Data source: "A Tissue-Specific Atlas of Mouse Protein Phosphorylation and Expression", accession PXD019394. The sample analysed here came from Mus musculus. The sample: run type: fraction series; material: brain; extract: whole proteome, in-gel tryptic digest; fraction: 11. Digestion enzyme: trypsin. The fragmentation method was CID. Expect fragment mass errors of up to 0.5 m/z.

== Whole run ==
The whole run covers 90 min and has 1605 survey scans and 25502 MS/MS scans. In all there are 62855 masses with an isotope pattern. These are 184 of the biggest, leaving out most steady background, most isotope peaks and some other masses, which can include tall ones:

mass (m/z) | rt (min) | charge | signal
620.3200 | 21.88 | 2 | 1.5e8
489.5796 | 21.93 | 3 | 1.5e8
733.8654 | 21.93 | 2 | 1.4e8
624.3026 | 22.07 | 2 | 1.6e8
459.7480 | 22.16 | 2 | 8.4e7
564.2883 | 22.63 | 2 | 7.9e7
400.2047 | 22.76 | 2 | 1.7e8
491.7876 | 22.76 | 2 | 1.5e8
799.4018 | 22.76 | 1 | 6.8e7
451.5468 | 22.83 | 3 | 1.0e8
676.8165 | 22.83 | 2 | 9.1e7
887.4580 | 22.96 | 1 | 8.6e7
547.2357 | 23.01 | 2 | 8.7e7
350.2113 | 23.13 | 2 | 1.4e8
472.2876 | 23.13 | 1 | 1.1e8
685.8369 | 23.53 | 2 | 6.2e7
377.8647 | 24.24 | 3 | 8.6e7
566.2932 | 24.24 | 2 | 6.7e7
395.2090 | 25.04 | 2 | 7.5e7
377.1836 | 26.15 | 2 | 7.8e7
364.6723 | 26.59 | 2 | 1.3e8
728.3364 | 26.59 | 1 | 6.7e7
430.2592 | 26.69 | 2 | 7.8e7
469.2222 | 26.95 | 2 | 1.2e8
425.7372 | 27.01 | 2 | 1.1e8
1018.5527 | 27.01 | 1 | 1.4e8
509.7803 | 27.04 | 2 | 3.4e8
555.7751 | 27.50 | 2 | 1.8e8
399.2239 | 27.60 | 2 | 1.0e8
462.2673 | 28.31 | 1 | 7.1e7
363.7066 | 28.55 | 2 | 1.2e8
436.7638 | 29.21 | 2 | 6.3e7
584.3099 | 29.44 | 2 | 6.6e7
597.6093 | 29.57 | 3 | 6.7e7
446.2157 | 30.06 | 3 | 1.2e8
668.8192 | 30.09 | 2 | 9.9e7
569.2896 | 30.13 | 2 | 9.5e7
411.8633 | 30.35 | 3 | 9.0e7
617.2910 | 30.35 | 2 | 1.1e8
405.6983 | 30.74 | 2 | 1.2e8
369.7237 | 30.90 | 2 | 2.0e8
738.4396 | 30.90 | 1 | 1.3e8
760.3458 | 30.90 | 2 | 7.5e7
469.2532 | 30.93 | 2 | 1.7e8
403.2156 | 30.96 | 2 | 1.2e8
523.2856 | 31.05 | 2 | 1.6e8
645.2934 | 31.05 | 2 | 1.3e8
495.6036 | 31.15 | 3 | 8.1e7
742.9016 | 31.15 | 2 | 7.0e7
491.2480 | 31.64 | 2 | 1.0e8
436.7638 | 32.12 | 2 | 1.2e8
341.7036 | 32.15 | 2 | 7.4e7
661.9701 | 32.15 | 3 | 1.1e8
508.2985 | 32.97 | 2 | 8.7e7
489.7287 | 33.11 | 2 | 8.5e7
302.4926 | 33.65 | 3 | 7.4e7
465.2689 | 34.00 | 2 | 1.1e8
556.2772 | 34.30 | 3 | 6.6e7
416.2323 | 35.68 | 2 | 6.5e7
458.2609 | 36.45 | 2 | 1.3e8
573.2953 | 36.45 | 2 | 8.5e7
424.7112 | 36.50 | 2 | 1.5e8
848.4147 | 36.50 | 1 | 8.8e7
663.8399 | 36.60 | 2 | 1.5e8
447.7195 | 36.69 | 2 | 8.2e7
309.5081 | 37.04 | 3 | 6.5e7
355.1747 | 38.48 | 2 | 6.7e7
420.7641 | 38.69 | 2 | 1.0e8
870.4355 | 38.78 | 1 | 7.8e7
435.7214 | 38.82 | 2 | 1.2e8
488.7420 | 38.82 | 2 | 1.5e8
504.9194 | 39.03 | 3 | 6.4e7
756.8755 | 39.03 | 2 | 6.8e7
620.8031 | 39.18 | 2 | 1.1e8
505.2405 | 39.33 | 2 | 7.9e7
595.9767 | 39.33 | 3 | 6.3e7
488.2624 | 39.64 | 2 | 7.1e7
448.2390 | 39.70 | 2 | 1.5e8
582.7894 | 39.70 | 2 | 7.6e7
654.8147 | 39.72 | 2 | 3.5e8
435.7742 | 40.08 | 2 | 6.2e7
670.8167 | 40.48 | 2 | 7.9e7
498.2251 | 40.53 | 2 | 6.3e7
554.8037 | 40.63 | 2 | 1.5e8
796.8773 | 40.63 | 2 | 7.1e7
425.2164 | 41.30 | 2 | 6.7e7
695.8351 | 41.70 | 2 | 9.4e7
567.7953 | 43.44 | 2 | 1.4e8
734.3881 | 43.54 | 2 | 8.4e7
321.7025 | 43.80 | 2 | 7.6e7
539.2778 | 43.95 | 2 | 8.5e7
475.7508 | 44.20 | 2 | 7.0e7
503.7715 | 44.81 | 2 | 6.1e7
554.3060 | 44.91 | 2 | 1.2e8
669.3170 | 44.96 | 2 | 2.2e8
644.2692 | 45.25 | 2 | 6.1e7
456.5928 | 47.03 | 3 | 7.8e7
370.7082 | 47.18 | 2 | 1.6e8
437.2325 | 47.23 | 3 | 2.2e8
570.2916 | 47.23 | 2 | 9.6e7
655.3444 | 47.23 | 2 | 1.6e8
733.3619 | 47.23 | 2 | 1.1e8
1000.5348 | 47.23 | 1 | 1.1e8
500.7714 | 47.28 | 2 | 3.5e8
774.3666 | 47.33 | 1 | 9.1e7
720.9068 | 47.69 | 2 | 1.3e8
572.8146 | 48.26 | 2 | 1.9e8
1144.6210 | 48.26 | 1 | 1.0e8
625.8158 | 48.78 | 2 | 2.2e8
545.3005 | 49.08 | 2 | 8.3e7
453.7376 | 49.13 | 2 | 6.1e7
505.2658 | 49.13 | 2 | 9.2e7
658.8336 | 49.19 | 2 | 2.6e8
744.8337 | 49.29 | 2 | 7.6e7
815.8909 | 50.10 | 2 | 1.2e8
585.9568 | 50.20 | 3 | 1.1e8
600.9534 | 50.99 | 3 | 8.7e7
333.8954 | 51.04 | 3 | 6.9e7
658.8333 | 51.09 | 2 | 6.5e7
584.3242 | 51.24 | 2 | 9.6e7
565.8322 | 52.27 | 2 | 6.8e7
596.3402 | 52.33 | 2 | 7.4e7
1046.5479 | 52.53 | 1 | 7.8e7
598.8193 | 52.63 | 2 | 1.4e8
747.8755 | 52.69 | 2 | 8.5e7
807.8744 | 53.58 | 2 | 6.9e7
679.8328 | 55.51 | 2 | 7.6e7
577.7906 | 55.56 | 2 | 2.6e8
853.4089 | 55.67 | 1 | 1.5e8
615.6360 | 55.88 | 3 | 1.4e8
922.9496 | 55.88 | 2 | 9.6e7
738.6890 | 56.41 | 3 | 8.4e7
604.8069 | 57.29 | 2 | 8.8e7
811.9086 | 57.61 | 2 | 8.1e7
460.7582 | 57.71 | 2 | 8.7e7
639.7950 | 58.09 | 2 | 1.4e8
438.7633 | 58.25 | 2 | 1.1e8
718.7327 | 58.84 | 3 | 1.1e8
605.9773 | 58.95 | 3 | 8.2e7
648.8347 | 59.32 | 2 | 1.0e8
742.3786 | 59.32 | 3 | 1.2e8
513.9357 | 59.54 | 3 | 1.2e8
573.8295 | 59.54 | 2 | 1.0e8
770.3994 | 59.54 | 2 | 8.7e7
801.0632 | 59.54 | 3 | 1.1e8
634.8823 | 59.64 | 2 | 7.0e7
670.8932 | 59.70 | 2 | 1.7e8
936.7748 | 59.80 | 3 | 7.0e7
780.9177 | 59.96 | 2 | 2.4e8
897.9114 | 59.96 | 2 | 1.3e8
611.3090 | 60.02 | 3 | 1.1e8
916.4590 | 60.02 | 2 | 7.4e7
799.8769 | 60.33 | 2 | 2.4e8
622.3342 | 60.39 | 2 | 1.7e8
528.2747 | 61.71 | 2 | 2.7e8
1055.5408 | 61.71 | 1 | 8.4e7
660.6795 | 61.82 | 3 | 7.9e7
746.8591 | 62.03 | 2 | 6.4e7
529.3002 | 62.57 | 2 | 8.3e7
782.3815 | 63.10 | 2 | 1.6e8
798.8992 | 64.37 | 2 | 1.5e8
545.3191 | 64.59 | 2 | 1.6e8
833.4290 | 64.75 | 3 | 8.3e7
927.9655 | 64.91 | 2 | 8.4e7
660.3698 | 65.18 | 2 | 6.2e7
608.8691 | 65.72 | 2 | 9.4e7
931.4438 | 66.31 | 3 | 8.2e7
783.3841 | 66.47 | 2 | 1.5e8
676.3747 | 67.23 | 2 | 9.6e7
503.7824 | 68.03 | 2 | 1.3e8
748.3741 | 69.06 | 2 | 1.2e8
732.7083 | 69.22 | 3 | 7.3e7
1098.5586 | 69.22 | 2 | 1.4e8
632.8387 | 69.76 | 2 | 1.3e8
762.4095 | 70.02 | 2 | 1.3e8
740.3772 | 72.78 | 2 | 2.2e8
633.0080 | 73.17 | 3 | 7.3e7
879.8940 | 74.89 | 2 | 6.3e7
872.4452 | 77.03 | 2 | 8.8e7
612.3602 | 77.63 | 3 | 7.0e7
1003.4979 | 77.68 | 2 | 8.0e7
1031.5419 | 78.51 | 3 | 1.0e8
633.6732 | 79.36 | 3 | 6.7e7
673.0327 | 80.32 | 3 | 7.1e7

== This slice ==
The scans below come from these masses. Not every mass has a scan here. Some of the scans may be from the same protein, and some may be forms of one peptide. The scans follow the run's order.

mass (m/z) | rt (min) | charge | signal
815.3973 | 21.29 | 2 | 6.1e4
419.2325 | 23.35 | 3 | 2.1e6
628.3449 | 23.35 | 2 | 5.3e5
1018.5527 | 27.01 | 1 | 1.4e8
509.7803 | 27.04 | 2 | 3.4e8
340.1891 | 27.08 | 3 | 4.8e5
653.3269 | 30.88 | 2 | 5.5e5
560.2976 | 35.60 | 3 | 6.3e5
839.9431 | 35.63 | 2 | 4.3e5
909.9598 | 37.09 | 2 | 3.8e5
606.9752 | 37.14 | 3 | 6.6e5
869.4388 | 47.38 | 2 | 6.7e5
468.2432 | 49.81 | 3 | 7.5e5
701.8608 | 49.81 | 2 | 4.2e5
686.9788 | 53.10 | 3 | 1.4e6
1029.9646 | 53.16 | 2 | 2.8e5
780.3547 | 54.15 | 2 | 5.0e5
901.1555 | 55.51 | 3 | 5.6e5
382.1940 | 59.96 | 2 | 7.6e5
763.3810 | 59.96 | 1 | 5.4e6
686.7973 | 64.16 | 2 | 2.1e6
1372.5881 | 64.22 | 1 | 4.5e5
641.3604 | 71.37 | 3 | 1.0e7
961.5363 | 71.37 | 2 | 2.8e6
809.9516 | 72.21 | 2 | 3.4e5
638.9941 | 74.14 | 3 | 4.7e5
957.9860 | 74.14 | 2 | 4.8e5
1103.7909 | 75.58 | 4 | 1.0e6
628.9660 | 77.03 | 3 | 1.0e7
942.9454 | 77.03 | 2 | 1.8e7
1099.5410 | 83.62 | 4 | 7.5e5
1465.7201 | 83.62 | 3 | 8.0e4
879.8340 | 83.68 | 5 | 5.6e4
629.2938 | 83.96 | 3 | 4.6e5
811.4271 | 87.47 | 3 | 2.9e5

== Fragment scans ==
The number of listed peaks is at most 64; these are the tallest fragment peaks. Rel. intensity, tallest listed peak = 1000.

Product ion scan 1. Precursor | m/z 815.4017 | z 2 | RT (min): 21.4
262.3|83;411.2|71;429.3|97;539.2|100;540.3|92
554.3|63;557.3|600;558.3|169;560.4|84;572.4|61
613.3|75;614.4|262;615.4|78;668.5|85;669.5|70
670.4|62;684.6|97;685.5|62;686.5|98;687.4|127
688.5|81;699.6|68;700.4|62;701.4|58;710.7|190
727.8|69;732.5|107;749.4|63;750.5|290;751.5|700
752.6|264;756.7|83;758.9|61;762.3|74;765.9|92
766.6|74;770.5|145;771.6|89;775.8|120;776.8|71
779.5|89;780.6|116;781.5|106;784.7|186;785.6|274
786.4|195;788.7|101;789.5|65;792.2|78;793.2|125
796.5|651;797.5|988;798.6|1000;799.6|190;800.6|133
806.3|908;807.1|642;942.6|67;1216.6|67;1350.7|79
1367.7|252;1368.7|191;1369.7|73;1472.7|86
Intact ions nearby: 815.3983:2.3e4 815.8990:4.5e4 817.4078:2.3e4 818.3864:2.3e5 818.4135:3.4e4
Candidate sequences:
1. RQQHHSYTSLESR at M+1 - tentative
Ion assignments: 262.3 y2, 684.6 b11(2+), 687.4 b5, 806.3 p-H2O(2+), 942.6 y8, 1216.6 y10, 1350.7 b11-NH3, 1367.7 b11, 1368.7 b11 13C, 1472.7 y12

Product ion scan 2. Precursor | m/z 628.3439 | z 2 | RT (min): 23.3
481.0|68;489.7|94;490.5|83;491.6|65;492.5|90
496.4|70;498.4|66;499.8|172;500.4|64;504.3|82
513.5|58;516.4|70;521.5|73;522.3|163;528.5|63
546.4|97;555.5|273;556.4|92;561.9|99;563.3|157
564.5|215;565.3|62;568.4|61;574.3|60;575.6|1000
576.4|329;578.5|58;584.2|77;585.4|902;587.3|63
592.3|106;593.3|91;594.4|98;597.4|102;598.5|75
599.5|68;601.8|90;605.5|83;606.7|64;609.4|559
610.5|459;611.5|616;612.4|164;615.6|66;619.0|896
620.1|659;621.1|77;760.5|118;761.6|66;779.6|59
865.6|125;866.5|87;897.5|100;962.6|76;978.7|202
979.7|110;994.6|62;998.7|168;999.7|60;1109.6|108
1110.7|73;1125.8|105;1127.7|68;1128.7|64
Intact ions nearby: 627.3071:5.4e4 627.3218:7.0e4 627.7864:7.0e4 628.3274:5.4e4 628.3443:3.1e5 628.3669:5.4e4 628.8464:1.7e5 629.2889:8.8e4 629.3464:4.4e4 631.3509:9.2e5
Candidate sequences:
1. KETHNAAIIMK - firm
Ion assignments: 496.4 b4, 504.3 y4, 555.5 b10(2+) or y10-H2O(2+), 564.5 y10(2+), 575.6 y5, 592.3 b5-H2O, 619.0 p-H2O(2+), 760.5 y7, 761.6 y7 13C, 865.6 b8, 866.5 b8 13C, 897.5 y8, 978.7 b9, 979.7 b9 13C, 998.7 y9, 999.7 y9 13C, 1109.6 b10, 1127.7 y10

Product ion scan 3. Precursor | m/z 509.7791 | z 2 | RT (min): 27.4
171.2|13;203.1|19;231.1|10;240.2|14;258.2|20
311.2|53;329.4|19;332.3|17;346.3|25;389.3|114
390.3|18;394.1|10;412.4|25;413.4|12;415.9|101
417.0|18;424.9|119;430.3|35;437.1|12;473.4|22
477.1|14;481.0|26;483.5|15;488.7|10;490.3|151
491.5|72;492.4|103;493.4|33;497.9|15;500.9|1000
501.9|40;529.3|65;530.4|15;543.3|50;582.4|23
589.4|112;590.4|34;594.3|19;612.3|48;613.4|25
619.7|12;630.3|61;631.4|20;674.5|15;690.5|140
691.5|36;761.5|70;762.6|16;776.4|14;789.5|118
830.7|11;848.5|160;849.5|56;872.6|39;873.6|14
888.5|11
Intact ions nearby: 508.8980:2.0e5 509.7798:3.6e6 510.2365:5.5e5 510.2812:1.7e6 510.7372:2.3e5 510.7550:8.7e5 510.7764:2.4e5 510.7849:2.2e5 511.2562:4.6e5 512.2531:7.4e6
Candidate sequences:
1. GLSATVTGGQK - firm
Ion assignments: 311.2 b4-H2O, 389.3 y4, 390.3 y4 13C, 412.4 b5-H2O, 415.9 y9-H2O(2+), 424.9 y9(2+), 430.3 b5, 473.4 y5-NH3, 490.3 y5, 500.9 p-H2O(2+), 529.3 b6, 530.4 b6 13C, 589.4 y6, 590.4 y6 13C, 612.3 b7-H2O, 613.4 b7-H2O 13C, 630.3 b7, 631.4 b7 13C, 690.5 y7, 691.5 y7 13C, 761.5 y8, 762.6 y8 13C, 848.5 y9, 849.5 y9 13C, 872.6 b10, 873.6 b10 13C

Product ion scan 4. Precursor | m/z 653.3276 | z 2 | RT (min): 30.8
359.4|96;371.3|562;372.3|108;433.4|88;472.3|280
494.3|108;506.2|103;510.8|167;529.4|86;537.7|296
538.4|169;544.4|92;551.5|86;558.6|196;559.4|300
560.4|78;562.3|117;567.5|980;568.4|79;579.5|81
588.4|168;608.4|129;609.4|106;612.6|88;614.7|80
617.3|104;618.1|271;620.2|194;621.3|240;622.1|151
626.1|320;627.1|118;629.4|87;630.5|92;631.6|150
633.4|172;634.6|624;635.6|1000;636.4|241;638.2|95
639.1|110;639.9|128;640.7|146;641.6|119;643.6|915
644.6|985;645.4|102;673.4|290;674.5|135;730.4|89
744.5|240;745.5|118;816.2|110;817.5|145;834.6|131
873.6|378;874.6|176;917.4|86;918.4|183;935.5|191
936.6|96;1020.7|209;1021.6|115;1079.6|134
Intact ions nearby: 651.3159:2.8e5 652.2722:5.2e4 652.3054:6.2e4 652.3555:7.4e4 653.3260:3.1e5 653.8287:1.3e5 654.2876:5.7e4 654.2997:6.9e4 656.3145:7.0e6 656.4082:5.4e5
Candidate sequences:
1. TALM(ox)EANSTPVR - firm
Ion assignments: 371.3 y3, 372.3 y3 13C, 433.4 b4, 472.3 y4, 510.8 y9(2+), 544.4 b5-H2O, 559.4 y5, 560.4 y5 13C, 562.3 b5, 567.5 y10(2+), 633.4 b6, 644.6 p-H2O(2+), 673.4 y6, 674.5 y6 13C, 730.4 b7-NH3, 744.5 y7, 745.5 y7 13C, 873.6 y8, 874.6 y8 13C, 917.4 b9-H2O, 918.4 b9-NH3, 935.5 b9, 936.6 b9 13C, 1020.7 y9, 1021.6 y9 13C

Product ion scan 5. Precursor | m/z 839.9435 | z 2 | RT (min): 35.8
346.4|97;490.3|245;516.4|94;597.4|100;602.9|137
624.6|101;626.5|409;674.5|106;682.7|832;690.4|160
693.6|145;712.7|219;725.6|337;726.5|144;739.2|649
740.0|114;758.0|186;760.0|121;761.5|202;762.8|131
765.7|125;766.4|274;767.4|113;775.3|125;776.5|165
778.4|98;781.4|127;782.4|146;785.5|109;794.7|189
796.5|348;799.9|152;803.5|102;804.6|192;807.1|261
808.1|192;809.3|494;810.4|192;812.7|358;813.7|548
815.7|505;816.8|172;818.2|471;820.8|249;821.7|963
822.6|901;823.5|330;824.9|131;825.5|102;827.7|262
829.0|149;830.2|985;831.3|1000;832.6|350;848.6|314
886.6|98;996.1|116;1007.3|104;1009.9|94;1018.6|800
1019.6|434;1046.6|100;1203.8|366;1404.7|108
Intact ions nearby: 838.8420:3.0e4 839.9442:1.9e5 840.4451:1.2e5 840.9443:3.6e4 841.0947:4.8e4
Compared with scan 3, the neutral mass is about 660.33 Da heavier. Recurring here: scan 3's y5, y7, y8 and y9.
Candidate sequences:
1. TTIC(cam)GKGLSATVTGGQK - firm
Ion assignments: 490.3 y5, 682.7 y14(2+), 690.4 y7, 739.2 y15(2+), 761.5 y8, 831.3 p-H2O(2+), 848.6 y9, 1018.6 y11, 1019.6 y11 13C, 1203.8 y13, 1404.7 b15

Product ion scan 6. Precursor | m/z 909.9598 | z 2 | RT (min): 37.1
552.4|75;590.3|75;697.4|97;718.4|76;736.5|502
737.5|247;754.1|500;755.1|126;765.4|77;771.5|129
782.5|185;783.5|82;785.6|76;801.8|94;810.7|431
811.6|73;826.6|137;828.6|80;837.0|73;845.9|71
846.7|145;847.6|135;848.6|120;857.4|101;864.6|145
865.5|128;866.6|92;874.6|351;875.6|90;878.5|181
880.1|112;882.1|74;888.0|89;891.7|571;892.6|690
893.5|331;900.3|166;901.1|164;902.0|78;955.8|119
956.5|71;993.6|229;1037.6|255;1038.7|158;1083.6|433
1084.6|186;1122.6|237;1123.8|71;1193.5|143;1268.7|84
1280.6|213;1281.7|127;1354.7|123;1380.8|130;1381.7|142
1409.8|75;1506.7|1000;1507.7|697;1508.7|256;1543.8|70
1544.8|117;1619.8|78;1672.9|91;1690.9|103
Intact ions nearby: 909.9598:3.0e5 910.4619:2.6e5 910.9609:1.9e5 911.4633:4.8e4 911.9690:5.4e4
Candidate sequences:
1. KALPESAEEQPSLYEK - firm
Ion assignments: 552.4 y4, 697.4 b7, 718.4 y6-H2O, 736.5 y6, 737.5 y6 13C, 754.1 y13(2+), 810.7 y14(2+), 826.6 b8, 845.9 y15(2+), 864.6 y7, 901.1 p-H2O(2+), 993.6 y8, 1083.6 b10, 1084.6 b10 13C, 1122.6 y9, 1193.5 y10, 1280.6 y11, 1281.7 y11 13C, 1380.8 b13, 1409.8 y12, 1506.7 y13, 1507.7 y13 13C, 1543.8 b14, 1619.8 y14, 1672.9 b15, 1690.9 y15

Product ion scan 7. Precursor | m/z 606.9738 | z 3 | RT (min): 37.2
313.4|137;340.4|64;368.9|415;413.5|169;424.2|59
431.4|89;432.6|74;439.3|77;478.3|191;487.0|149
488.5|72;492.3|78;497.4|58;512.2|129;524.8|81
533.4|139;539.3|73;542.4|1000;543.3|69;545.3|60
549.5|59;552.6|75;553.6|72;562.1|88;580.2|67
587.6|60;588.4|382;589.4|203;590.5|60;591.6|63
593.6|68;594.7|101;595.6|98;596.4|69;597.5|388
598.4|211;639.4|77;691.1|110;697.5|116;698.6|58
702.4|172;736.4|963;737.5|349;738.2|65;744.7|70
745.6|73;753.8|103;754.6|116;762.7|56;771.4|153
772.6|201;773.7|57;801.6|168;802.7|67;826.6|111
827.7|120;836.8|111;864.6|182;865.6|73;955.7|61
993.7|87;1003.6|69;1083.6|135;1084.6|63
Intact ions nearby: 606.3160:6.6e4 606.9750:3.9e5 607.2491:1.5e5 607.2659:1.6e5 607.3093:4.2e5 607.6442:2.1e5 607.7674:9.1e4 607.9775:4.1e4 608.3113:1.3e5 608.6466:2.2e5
Same neutral mass as scan 6, in a different charge state and at about the same time. The peaks in common include scan 6's b7, b8, b10, y4, y6, y7, y8 and y13(2+).
Candidate sequences:
1. KALPESAEEQPSLYEK - firm
Ion assignments: 313.4 b3, 368.9 y6(2+), 439.3 y3, 478.3 b9(2+), 497.4 y8(2+), 533.4 b10-H2O(2+), 539.3 b5, 542.4 b10(2+), 552.6 y4, 562.1 y9(2+), 588.4 y10-H2O(2+), 597.5 y10(2+), 639.4 y5, 691.1 b13(2+), 697.5 b7, 698.6 b7 13C, 736.4 y6, 737.5 y6 13C, 753.8 y13(2+), 772.6 b14(2+), 801.6 y14-H2O(2+), 826.6 b8, 864.6 y7, 865.6 y7 13C, 955.7 b9, 993.7 y8, 1083.6 b10, 1084.6 b10 13C

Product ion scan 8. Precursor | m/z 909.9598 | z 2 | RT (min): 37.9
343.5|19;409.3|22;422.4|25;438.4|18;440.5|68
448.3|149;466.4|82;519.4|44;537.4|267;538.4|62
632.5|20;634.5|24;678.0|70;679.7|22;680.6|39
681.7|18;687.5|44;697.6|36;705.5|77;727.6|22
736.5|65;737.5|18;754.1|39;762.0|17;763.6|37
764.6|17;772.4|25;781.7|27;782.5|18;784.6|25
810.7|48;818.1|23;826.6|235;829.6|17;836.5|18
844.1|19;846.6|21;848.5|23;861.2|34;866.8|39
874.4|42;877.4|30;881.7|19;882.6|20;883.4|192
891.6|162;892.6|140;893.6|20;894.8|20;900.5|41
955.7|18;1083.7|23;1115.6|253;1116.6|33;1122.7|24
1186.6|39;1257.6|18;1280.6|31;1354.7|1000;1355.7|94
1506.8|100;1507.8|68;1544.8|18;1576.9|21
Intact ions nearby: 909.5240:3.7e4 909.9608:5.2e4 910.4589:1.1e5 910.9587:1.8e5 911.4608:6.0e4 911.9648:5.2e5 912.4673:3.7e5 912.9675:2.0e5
The same precursor as scan 6. Shared peaks include scan 6's b8, b10, y6, y9, y11, y13, y13(2+) and y14(2+).
Candidate sequences:
1. KALPESAEEQPSLYEK - firm
Ion assignments: 422.4 y3-NH3, 680.6 b7-NH3, 681.7 b7-NH3 13C, 697.6 b7, 705.5 y12(2+), 736.5 y6, 737.5 y6 13C, 754.1 y13(2+), 810.7 y14(2+), 826.6 b8, 1083.7 b10, 1122.7 y9, 1280.6 y11, 1506.8 y13, 1507.8 y13 13C

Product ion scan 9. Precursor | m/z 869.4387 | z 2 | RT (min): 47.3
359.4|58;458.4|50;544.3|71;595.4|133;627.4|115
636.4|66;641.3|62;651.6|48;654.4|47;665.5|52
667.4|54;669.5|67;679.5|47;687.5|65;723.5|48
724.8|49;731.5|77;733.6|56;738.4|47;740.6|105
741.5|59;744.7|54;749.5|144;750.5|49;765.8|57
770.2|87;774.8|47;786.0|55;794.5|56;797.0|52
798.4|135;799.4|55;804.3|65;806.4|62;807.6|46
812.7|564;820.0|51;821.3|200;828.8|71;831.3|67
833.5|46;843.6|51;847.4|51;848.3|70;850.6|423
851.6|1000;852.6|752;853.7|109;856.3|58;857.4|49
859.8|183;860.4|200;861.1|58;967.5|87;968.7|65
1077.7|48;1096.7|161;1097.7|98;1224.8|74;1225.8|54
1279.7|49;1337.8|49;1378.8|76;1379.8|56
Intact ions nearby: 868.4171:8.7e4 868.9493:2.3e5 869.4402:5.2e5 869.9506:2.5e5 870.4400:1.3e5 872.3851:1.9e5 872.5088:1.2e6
Candidate sequences:
1. AAAGELQEDSGLHVLAR at M+1 - good
Ion assignments: 359.4 y3, 458.4 y4, 595.4 y5, 641.3 b7, 669.5 y12(2+), 770.2 b8, 798.4 y15(2+), 833.5 y16(2+), 852.6 y8, 853.7 y8 13C, 859.8 p-H2O(2+), 967.5 y9, 968.7 y9 13C, 1096.7 y10, 1097.7 y10 13C, 1224.8 y11, 1225.8 y11 13C, 1279.7 b13, 1337.8 y12, 1378.8 b14, 1379.8 b14 13C

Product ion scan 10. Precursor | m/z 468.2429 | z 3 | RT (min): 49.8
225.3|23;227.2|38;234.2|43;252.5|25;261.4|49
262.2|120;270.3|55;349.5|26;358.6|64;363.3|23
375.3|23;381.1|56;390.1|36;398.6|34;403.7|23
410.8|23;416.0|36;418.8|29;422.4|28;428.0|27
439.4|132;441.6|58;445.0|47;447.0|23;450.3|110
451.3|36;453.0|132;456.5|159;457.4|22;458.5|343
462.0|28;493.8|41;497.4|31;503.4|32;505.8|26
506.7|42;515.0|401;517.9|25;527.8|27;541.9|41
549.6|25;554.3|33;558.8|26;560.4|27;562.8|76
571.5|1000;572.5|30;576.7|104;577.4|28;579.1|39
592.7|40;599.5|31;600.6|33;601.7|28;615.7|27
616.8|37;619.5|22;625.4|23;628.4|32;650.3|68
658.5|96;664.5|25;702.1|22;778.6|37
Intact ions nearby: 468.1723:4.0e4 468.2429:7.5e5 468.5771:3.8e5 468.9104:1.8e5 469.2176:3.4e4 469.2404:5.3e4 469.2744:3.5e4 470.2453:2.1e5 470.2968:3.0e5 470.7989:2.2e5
Candidate sequences:
1. FGGLQNKAPPMDK - firm
Ion assignments: 262.2 y2 or b3, 503.4 b5, 515.0 y9(2+), 571.5 y10(2+) or b11(2+), 658.5 y6

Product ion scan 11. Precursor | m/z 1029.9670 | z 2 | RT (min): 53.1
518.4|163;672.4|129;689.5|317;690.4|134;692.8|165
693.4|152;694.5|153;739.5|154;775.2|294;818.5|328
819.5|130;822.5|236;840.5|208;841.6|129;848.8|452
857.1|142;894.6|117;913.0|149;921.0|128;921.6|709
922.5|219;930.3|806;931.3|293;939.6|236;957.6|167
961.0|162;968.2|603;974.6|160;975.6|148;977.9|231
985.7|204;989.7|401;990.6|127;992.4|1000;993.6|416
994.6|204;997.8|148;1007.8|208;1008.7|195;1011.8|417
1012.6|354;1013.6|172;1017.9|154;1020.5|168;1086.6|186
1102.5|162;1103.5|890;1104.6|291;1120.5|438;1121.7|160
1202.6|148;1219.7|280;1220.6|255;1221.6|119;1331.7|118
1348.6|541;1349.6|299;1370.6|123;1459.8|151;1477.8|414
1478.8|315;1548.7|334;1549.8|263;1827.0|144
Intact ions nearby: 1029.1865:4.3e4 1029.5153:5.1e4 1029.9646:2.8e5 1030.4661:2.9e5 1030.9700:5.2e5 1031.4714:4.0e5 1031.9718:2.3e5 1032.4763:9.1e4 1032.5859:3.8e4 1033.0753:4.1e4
Candidate sequences:
1. TVYFAEEVQC(pam)EGNSFHK - good
Ion assignments: 518.4 y4, 672.4 y6-NH3, 689.5 y6, 690.4 y6 13C, 693.4 b6-H2O, 739.5 y12(2+), 775.2 y13(2+), 818.5 y7, 819.5 y7 13C, 822.5 b7-H2O, 840.5 b7, 841.6 b7 13C, 848.8 y14(2+), 921.6 b8-H2O, 922.5 b8-H2O 13C, 930.3 y15(2+), 939.6 b8, 974.6 y8-H2O, 992.4 y8, 993.6 y8 13C, 1102.5 y9-H2O, 1120.5 y9, 1121.7 y9 13C, 1202.6 y10-NH3, 1219.7 y10, 1220.6 y10 13C, 1331.7 y11-NH3, 1348.6 y11, 1349.6 y11 13C, 1370.6 b11, 1459.8 y12-H2O, 1477.8 y12, 1478.8 y12 13C, 1548.7 y13, 1549.8 y13 13C

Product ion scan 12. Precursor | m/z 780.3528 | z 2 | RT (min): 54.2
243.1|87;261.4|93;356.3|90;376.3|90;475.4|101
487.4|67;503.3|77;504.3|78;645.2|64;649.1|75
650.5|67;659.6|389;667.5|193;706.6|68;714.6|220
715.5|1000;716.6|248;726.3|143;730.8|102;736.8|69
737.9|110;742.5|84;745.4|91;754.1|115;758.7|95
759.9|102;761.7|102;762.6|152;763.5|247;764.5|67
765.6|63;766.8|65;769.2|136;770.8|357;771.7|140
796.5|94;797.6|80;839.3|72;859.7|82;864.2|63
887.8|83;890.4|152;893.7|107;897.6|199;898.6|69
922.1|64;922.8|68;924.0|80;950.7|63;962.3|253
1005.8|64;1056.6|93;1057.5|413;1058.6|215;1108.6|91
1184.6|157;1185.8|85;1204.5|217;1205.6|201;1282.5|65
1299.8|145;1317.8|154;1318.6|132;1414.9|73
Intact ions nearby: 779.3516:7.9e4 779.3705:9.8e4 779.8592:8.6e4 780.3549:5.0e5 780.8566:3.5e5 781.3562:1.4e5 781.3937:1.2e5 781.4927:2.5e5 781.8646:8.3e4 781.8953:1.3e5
Candidate sequences:
1. IELFC(cam)TEYQN(deam)NK - good
Ion assignments: 243.1 b2, 261.4 y2, 356.3 b3, 376.3 y3, 475.4 a4, 487.4 y4-NH3, 503.3 b4, 504.3 y4, 659.6 y10(2+), 667.5 y5, 796.5 y6, 893.7 b7, 897.6 y7, 898.6 y7 13C, 1056.6 b8, 1057.5 y8, 1058.6 y8 13C, 1184.6 b9, 1185.8 b9 13C, 1204.5 y9, 1205.6 y9 13C, 1282.5 b10-NH3, 1299.8 b10, 1317.8 y10, 1318.6 y10 13C

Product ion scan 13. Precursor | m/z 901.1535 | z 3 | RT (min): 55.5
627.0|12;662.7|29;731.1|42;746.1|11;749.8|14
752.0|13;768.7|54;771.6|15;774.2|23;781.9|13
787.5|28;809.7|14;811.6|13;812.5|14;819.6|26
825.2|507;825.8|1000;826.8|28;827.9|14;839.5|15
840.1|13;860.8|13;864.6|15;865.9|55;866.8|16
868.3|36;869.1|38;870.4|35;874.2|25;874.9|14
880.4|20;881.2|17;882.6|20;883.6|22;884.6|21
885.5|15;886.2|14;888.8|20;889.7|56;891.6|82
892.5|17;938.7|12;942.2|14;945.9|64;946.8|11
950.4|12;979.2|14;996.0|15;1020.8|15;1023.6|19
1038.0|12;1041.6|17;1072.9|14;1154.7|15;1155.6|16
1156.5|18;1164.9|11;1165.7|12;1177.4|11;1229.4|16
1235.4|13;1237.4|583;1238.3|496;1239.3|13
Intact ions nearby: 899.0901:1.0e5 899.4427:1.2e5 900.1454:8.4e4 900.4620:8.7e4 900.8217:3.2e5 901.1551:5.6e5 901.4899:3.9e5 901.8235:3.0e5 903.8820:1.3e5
Candidate sequences:
1. VQPGENSVLQLPDAPPAAPAPPPKPGR at M+1 - tentative
Ion assignments: 662.7 y14(2+), 768.7 y16(2+), 819.6 y8, 825.2 y17(2+), 1237.4 y25(2+)

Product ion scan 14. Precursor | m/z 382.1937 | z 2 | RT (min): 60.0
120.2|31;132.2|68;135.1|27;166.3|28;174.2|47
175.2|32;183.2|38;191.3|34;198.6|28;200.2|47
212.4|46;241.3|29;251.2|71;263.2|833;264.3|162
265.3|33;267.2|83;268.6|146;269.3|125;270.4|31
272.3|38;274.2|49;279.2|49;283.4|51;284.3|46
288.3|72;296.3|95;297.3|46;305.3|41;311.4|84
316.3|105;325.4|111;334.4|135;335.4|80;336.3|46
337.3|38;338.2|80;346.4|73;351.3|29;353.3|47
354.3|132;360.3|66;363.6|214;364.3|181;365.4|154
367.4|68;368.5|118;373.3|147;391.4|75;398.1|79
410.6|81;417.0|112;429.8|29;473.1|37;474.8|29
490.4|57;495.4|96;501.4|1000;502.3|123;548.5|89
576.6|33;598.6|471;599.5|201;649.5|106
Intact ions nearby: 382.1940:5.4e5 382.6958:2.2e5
Candidate sequences:
1. C(cam)LVGAPF - good
Ion assignments: 120.2 immonium F, 166.3 y1, 263.2 y2, 274.2 b2, 316.3 y3-H2O, 334.4 y3, 391.4 y4, 490.4 y5, 501.4 b5, 502.3 b5 13C, 598.6 b6, 599.5 b6 13C

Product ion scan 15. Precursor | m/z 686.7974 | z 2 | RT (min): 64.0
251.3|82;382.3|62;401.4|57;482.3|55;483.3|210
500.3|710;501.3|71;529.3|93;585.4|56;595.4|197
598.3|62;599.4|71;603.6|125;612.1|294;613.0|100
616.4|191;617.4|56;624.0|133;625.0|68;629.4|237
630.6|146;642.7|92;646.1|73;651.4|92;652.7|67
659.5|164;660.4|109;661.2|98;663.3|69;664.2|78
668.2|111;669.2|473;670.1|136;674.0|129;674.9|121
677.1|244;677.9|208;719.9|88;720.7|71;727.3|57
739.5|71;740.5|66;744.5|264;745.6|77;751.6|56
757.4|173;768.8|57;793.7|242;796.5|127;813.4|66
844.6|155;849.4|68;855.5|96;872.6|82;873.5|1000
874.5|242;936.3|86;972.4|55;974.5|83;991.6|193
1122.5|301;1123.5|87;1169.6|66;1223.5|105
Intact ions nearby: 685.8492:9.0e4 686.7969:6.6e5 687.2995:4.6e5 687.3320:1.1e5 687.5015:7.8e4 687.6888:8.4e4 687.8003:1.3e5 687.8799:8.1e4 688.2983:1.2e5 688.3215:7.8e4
Candidate sequences:
1. NATNVEQSFMTM - firm
Ion assignments: 251.3 y2, 382.3 y3, 401.4 b4, 482.3 b5-H2O, 483.3 b5-NH3, 500.3 b5, 501.3 b5 13C, 529.3 y4, 598.3 y5-H2O, 599.4 y5-NH3, 616.4 y5, 617.4 y5 13C, 629.4 b6, 739.5 b7-H2O, 744.5 y6, 745.6 y6 13C, 757.4 b7, 844.6 b8, 855.5 y7-H2O, 873.5 y7, 874.5 y7 13C, 972.4 y8, 974.5 b9-NH3, 991.6 b9, 1122.5 b10, 1123.5 b10 13C, 1169.6 y10-H2O, 1223.5 b11

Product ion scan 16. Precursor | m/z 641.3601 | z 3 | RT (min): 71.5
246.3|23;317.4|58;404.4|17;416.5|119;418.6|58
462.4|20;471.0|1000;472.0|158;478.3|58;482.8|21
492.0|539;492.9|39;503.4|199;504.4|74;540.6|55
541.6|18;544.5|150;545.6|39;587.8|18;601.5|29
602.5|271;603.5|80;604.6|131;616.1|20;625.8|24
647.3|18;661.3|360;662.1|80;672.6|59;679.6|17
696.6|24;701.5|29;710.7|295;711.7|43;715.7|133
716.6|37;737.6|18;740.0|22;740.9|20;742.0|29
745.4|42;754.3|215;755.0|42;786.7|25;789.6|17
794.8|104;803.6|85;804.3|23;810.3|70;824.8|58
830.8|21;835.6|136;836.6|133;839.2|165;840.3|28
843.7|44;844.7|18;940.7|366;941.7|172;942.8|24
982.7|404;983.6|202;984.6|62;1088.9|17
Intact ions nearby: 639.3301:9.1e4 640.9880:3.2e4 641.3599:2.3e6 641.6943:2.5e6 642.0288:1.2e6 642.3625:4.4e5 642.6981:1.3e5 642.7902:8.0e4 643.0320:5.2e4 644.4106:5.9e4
Candidate sequences:
1. FRPSIAYFPQIVSVAAR - firm
Ion assignments: 246.3 y2, 317.4 y3, 416.5 y4, 471.0 y9(2+), 492.0 b8(2+), 503.4 y5, 504.4 y5 13C, 540.6 b9(2+), 544.5 y10(2+), 601.5 b5, 602.5 y6, 603.5 y6 13C, 604.6 b10(2+), 661.3 b11(2+), 672.6 b6, 701.5 b12-H2O(2+), 710.7 b12(2+), 715.7 y7, 716.6 y7 13C, 754.3 b13(2+), 794.8 b14-H2O(2+), 803.6 b14(2+), 810.3 y15(2+), 835.6 b7, 839.2 b15(2+), 843.7 y8, 844.7 y8 13C, 940.7 y9, 941.7 y9 13C, 982.7 b8, 983.6 b8 13C

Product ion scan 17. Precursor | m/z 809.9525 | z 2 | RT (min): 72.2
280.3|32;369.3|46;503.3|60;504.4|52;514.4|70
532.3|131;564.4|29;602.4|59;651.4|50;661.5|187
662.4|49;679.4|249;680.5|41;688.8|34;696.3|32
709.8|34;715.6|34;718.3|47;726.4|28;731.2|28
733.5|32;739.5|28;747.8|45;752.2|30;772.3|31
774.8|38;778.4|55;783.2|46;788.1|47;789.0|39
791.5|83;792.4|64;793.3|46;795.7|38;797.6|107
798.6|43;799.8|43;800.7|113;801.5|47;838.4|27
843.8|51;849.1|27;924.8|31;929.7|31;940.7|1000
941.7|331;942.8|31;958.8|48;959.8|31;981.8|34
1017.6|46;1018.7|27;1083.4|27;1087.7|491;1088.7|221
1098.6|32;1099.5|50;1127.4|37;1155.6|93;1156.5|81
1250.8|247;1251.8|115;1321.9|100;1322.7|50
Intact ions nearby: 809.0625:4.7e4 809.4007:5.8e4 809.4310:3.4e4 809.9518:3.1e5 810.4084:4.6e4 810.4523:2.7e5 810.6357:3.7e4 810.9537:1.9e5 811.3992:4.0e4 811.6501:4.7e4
Compared with scan 16, this peptide measures about 303.17 Da lighter. The peaks in common include scan 16's y5, y6, y7 and y9. Moved by the same mass: that scan's b6 to 369.3 (b4 here), b7 to 532.3 (b5 here), b8 to 679.4 (b6 here).
Candidate sequences:
1. PSIAYFPQIVSVAAR - firm
Ion assignments: 280.3 b3-H2O, 369.3 b4, 503.3 y5, 514.4 b5-H2O, 532.3 b5, 602.4 y6, 651.4 a6, 661.5 b6-H2O or y12(2+), 679.4 b6, 680.5 b6 13C, 715.6 y7, 800.7 p-H2O(2+), 940.7 y9, 941.7 y9 13C, 1017.6 b9, 1018.7 b9 13C, 1087.7 y10, 1088.7 y10 13C, 1098.6 b10-H2O, 1250.8 y11, 1251.8 y11 13C, 1321.9 y12

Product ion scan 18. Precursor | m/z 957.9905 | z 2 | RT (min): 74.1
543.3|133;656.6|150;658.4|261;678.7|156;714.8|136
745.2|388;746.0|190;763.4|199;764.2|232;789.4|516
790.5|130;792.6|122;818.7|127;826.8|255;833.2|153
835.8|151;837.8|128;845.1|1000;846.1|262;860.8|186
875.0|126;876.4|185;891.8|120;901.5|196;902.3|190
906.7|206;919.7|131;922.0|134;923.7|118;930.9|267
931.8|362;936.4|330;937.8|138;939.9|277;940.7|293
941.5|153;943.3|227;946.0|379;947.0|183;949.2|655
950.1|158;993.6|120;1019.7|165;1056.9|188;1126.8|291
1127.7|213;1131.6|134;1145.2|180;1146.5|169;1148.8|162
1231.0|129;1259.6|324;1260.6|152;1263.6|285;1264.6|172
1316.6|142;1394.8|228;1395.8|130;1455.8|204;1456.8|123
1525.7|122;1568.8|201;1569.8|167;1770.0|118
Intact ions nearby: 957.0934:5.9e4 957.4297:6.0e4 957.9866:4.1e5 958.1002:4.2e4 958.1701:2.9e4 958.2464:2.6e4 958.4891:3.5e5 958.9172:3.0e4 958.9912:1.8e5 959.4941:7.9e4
Candidate sequences:
1. ILYMMDEINNPVLTVK, carrying a sodium ion in place of a proton (+21.982 Da) at an undetermined site - good
Ion assignments: 656.6 y6, 789.4 b6, 790.5 b6 13C, 845.1 y14(2+), 901.5 y15(2+) or b7-NH3, 949.2 p-H2O(2+), 1126.8 y10, 1127.7 y10 13C, 1259.6 b10, 1260.6 b10 13C, 1394.8 y12, 1395.8 y12 13C, 1455.8 b12, 1456.8 b12 13C, 1568.8 b13, 1569.8 b13 13C

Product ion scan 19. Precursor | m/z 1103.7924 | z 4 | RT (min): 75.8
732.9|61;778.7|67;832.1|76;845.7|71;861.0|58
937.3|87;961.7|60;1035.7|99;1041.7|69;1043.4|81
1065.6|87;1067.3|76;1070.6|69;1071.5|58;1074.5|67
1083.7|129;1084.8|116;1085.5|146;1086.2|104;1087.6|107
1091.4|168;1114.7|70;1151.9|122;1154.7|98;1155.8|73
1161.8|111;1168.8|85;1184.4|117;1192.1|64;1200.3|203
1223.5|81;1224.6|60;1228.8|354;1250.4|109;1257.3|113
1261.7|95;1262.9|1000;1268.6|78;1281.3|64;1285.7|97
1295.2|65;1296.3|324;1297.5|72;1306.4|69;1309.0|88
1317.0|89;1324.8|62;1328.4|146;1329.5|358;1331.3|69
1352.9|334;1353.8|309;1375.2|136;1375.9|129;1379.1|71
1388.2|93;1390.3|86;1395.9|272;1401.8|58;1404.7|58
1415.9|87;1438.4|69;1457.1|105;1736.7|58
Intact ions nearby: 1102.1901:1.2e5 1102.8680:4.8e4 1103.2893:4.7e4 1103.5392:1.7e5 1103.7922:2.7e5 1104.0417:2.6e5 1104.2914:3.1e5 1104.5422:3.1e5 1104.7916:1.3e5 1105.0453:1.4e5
Candidate sequences:
1. LNQATVTSNRPGLFYGQC(cam)SEIC(cam)GSNHSFMPIVLEM(ox)VPLK at M+1 - fair
2. LN(deam)QATVTSNRPGLFYGQC(cam)SEIC(cam)GSNHSFMPIVLEM(ox)VPLK - speculative
3. LNQATVTSN(deam)RPGLFYGQC(cam)SEIC(cam)GSNHSFMPIVLEM(ox)VPLK - speculative
Ion assignments for the first candidate: 832.1 b15(2+), 845.7 y7, 1085.5 b10, 1154.7 y10, 1155.8 y10 13C, 1161.8 y30(3+), 1228.8 y32(3+), 1285.7 y11, 1324.8 a13, 1352.9 y36(3+) or b13, 1375.2 y24(2+), 1415.9 y12-NH3, 1457.1 y25(2+)

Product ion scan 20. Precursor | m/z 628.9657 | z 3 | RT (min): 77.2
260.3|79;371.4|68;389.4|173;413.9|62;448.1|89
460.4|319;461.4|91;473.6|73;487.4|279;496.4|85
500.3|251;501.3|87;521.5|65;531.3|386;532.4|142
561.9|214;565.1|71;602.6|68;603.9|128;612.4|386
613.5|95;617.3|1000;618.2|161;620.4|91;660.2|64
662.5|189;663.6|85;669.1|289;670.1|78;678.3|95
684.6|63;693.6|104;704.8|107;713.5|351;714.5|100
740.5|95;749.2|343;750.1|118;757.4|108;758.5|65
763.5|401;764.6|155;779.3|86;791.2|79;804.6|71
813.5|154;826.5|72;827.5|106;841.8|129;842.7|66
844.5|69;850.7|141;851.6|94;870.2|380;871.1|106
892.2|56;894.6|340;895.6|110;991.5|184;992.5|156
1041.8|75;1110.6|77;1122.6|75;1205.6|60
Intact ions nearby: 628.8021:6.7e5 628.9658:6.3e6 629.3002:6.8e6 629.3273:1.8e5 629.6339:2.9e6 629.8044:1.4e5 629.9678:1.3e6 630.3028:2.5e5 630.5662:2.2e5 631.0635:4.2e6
Relative to scan 15, the neutral mass is about 512.30 Da heavier. The peaks in common include that scan's b5, b7, b8, b9 and b10. Moved by the same mass: scan 15's y2 to 763.5 (y7 here), y3 to 894.6 (y8 here), y4 to 1041.8 (y9 here).
Candidate sequences:
1. NATNVEQSFMTMAAEIK - firm
Ion assignments: 260.3 y2, 371.4 y3-H2O, 389.4 y3, 413.9 b8-H2O(2+), 448.1 y8(2+), 460.4 y4, 461.4 y4 13C, 487.4 b9-H2O(2+), 496.4 b9(2+), 500.3 b5, 501.3 b5 13C, 521.5 y9(2+), 531.3 y5, 532.4 y5 13C, 561.9 b10(2+), 565.1 y10(2+), 612.4 b11(2+), 662.5 y6, 663.6 y6 13C, 669.1 b12-H2O(2+), 678.3 b12(2+), 684.6 y12-H2O(2+), 693.6 y12(2+), 713.5 b13(2+), 749.2 b14(2+), 757.4 b7, 758.5 b7 13C, 763.5 y7, 764.6 y7 13C, 804.6 b15-H2O(2+), 813.5 b15(2+), 826.5 b8-H2O, 844.5 b8, 850.7 y15(2+), 870.2 b16(2+), 894.6 y8, 895.6 y8 13C, 991.5 b9, 1041.8 y9, 1110.6 y10-H2O, 1122.6 b10, 1205.6 b11-H2O

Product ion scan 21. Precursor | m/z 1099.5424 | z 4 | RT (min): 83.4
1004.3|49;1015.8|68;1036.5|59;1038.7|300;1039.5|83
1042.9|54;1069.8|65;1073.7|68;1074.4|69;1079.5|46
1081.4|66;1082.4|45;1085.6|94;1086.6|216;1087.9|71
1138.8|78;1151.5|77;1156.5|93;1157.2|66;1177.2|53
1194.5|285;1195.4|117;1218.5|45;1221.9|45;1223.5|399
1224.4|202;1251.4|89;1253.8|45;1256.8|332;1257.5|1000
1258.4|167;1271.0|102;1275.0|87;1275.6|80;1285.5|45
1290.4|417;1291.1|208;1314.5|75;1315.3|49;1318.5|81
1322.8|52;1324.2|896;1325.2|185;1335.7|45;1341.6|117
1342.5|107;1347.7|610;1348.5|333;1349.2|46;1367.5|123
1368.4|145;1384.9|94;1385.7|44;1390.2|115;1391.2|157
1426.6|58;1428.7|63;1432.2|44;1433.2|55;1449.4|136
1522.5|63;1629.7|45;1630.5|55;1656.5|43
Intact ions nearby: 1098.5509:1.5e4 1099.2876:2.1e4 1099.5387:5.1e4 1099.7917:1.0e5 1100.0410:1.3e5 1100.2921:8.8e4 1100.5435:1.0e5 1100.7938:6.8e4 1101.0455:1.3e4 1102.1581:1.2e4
Candidate sequences:
1. LNQATVTSNRPGLFYGQC(cam)SEIC(cam)GSNHSFMPIVLEMVPLK - good
Ion assignments: 1085.6 b10, 1086.6 y19(2+) or b29(3+), 1138.8 y10, 1156.5 y30(3+) or b31(3+), 1194.5 y21(2+) or y31(3+), 1223.5 y32(3+), 1275.0 y22(2+), 1290.4 y34(3+), 1335.7 b13-NH3, 1347.7 y36(3+), 1367.5 y24(2+), 1390.2 y37(3+)

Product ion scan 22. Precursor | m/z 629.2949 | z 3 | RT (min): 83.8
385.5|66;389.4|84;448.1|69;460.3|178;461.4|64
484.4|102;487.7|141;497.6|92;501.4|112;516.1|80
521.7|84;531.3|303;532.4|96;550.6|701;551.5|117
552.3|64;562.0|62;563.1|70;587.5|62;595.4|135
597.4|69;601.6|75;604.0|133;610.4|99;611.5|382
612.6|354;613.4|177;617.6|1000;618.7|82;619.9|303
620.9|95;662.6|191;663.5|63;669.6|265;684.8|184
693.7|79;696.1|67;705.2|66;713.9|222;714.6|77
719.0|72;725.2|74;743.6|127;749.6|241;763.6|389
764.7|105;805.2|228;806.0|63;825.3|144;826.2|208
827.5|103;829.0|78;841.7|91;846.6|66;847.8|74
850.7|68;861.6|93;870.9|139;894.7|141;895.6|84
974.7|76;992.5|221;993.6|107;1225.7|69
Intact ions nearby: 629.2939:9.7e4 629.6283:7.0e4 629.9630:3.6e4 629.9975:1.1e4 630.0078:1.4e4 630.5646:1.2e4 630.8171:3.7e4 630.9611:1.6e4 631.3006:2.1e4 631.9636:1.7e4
Against scan 20, this peptide measures about 0.99 Da heavier. The peaks in common include scan 20's y4, y5, y6, y7, y8, y8(2+), y9(2+) and y12(2+).
Candidate sequences:
1. NATN(deam)VEQSFMTMAAEIK - tentative
2. N(deam)ATNVEQSFMTMAAEIK - speculative
Ion assignments for the first candidate: 389.4 y3, 448.1 y8(2+), 460.3 y4, 461.4 y4 13C, 484.4 b5-NH3, 501.4 b5, 521.7 y9(2+), 531.3 y5, 532.4 y5 13C, 604.0 b11-H2O(2+), 619.9 y11-H2O(2+), 662.6 y6, 663.5 y6 13C, 669.6 b12-H2O(2+), 693.7 y12(2+), 713.9 b13(2+), 749.6 b14(2+), 763.6 y7, 764.7 y7 13C, 805.2 b15-H2O(2+), 861.6 b16-H2O(2+), 870.9 b16(2+), 894.7 y8, 895.6 y8 13C, 992.5 b9, 993.6 b9 13C

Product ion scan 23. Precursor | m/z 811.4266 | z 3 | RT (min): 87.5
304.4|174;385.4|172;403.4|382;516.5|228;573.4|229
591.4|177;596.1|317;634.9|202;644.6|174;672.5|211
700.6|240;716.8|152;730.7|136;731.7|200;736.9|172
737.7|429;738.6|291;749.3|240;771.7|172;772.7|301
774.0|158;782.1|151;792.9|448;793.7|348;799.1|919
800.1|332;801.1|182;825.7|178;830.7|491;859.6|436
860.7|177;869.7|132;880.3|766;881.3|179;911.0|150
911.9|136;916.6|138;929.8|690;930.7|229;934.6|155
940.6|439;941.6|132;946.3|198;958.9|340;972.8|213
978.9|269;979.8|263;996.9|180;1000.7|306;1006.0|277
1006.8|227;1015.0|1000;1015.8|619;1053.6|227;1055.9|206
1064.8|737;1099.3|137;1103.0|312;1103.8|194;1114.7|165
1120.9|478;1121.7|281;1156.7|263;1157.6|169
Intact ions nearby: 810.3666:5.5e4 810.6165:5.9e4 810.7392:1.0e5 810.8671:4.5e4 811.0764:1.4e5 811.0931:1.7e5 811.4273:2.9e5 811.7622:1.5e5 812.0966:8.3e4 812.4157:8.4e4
Candidate sequences:
1. VQVLTAGSLMGVGDMISQQLVER at M+1 - tentative
Ion assignments: 304.4 y2, 385.4 y3-H2O, 403.4 y3, 516.5 y4, 644.6 y5, 716.8 y13(2+), 730.7 b15(2+), 772.7 y6, 782.1 y14(2+), 830.7 b17(2+), 859.6 y7, 860.7 y7 13C, 869.7 b9, 946.3 y18(2+), 958.9 b19(2+), 972.8 y8, 996.9 y19(2+), 1000.7 b10, 1015.0 b20(2+), 1055.9 b21-H2O(2+), 1064.8 b21(2+), 1103.0 y21(2+), 1156.7 b12, 1157.6 b12 13C

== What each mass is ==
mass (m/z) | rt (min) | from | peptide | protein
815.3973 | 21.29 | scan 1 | RQQHHSYTSLESR at M+1 (only a guess) | Lin7b, if the peptide is right
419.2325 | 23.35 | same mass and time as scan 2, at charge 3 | KETHNAAIIMK | Gmfb
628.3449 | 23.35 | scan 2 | KETHNAAIIMK | Gmfb
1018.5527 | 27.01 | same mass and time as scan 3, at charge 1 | GLSATVTGGQK | Plp1
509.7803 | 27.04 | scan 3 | GLSATVTGGQK | Plp1
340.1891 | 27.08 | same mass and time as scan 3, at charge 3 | GLSATVTGGQK | Plp1
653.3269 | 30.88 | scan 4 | TALM(ox)EANSTPVR | Plekhb1
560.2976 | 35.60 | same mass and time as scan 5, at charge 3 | TTIC(cam)GKGLSATVTGGQK | Plp1
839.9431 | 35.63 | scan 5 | TTIC(cam)GKGLSATVTGGQK | Plp1
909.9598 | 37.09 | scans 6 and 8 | KALPESAEEQPSLYEK | Tmem35a
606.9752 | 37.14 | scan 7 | KALPESAEEQPSLYEK | Tmem35a
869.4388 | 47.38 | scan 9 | AAAGELQEDSGLHVLAR at M+1 | a variant or close relative of Efhd2
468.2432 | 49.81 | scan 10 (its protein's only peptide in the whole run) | FGGLQNKAPPMDK | Smchd1 (rests on one peptide)
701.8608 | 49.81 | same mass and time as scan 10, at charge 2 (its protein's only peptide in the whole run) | FGGLQNKAPPMDK | Smchd1 (rests on one peptide)
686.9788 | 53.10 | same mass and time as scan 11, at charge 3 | TVYFAEEVQC(pam)EGNSFHK | Csrp1
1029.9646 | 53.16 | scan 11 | TVYFAEEVQC(pam)EGNSFHK | Csrp1
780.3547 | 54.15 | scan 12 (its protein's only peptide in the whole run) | IELFC(cam)TEYQN(deam)NK | Commd3 (rests on one peptide)
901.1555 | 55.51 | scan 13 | VQPGENSVLQLPDAPPAAPAPPPKPGR at M+1 (uncertain) | Vstm2l, if the peptide is right
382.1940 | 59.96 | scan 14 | C(cam)LVGAPF | Plp1
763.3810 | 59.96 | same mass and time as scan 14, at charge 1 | C(cam)LVGAPF | Plp1
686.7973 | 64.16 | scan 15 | NATNVEQSFMTM | Rab1a
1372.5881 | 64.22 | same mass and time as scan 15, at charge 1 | NATNVEQSFMTM | Rab1a
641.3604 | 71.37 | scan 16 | FRPSIAYFPQIVSVAAR | Isoc2a
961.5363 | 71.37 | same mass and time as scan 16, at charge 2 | FRPSIAYFPQIVSVAAR | Isoc2a
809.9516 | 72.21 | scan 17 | PSIAYFPQIVSVAAR | Isoc2a
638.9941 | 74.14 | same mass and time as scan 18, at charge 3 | ILYMMDEINNPVLTVK with a sodium ion in place of a proton (+21.982 Da) (unlocalised) | Mtco2
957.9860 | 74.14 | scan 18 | ILYMMDEINNPVLTVK plus a sodium ion in place of a proton (+21.982 Da), site not determined | Mtco2
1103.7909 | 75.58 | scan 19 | LNQATVTSNRPGLFYGQC(cam)SEIC(cam)GSNHSFMPIVLEM(ox)VPLK at M+1 (uncertain) | Mtco2, if the peptide is right
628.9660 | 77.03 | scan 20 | NATNVEQSFMTMAAEIK | Rab1a
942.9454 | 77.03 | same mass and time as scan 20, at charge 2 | NATNVEQSFMTMAAEIK | Rab1a
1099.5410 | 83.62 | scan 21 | LNQATVTSNRPGLFYGQC(cam)SEIC(cam)GSNHSFMPIVLEMVPLK | Mtco2
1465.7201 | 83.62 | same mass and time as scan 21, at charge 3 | LNQATVTSNRPGLFYGQC(cam)SEIC(cam)GSNHSFMPIVLEMVPLK | Mtco2
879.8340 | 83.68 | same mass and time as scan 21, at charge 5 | LNQATVTSNRPGLFYGQC(cam)SEIC(cam)GSNHSFMPIVLEMVPLK | Mtco2
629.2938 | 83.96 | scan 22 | NATN(deam)VEQSFMTMAAEIK (site uncertain) | Rab1a
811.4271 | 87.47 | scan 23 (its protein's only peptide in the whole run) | VQVLTAGSLMGVGDMISQQLVER at M+1 (uncertain) | Mpv17, if the peptide is right (rests on one peptide)

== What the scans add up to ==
- Scans 3, 5 and 14: 3 peptides of Myelin proteolipid protein (Plp1, P60202). These scans cover residues 10-16 and 106-122 of its 277 residues.
- Scans 15, 20 and 22: 2 peptides of Ras-related protein Rab-1A (Rab1a, P62821). These scans cover residues 157-173 of its 205 residues.
- Scans 16 and 17: 2 peptides of Isochorismatase domain-containing protein 2A (Isoc2a, P85094). These scans cover residues 27-43 of its 206 residues.
- Scans 18 and 21: 2 peptides of Cytochrome c oxidase subunit 2 (Mtco2, P00405). These scans cover residues 83-98 and 179-217 of its 227 residues. Scan 19 may belong here too.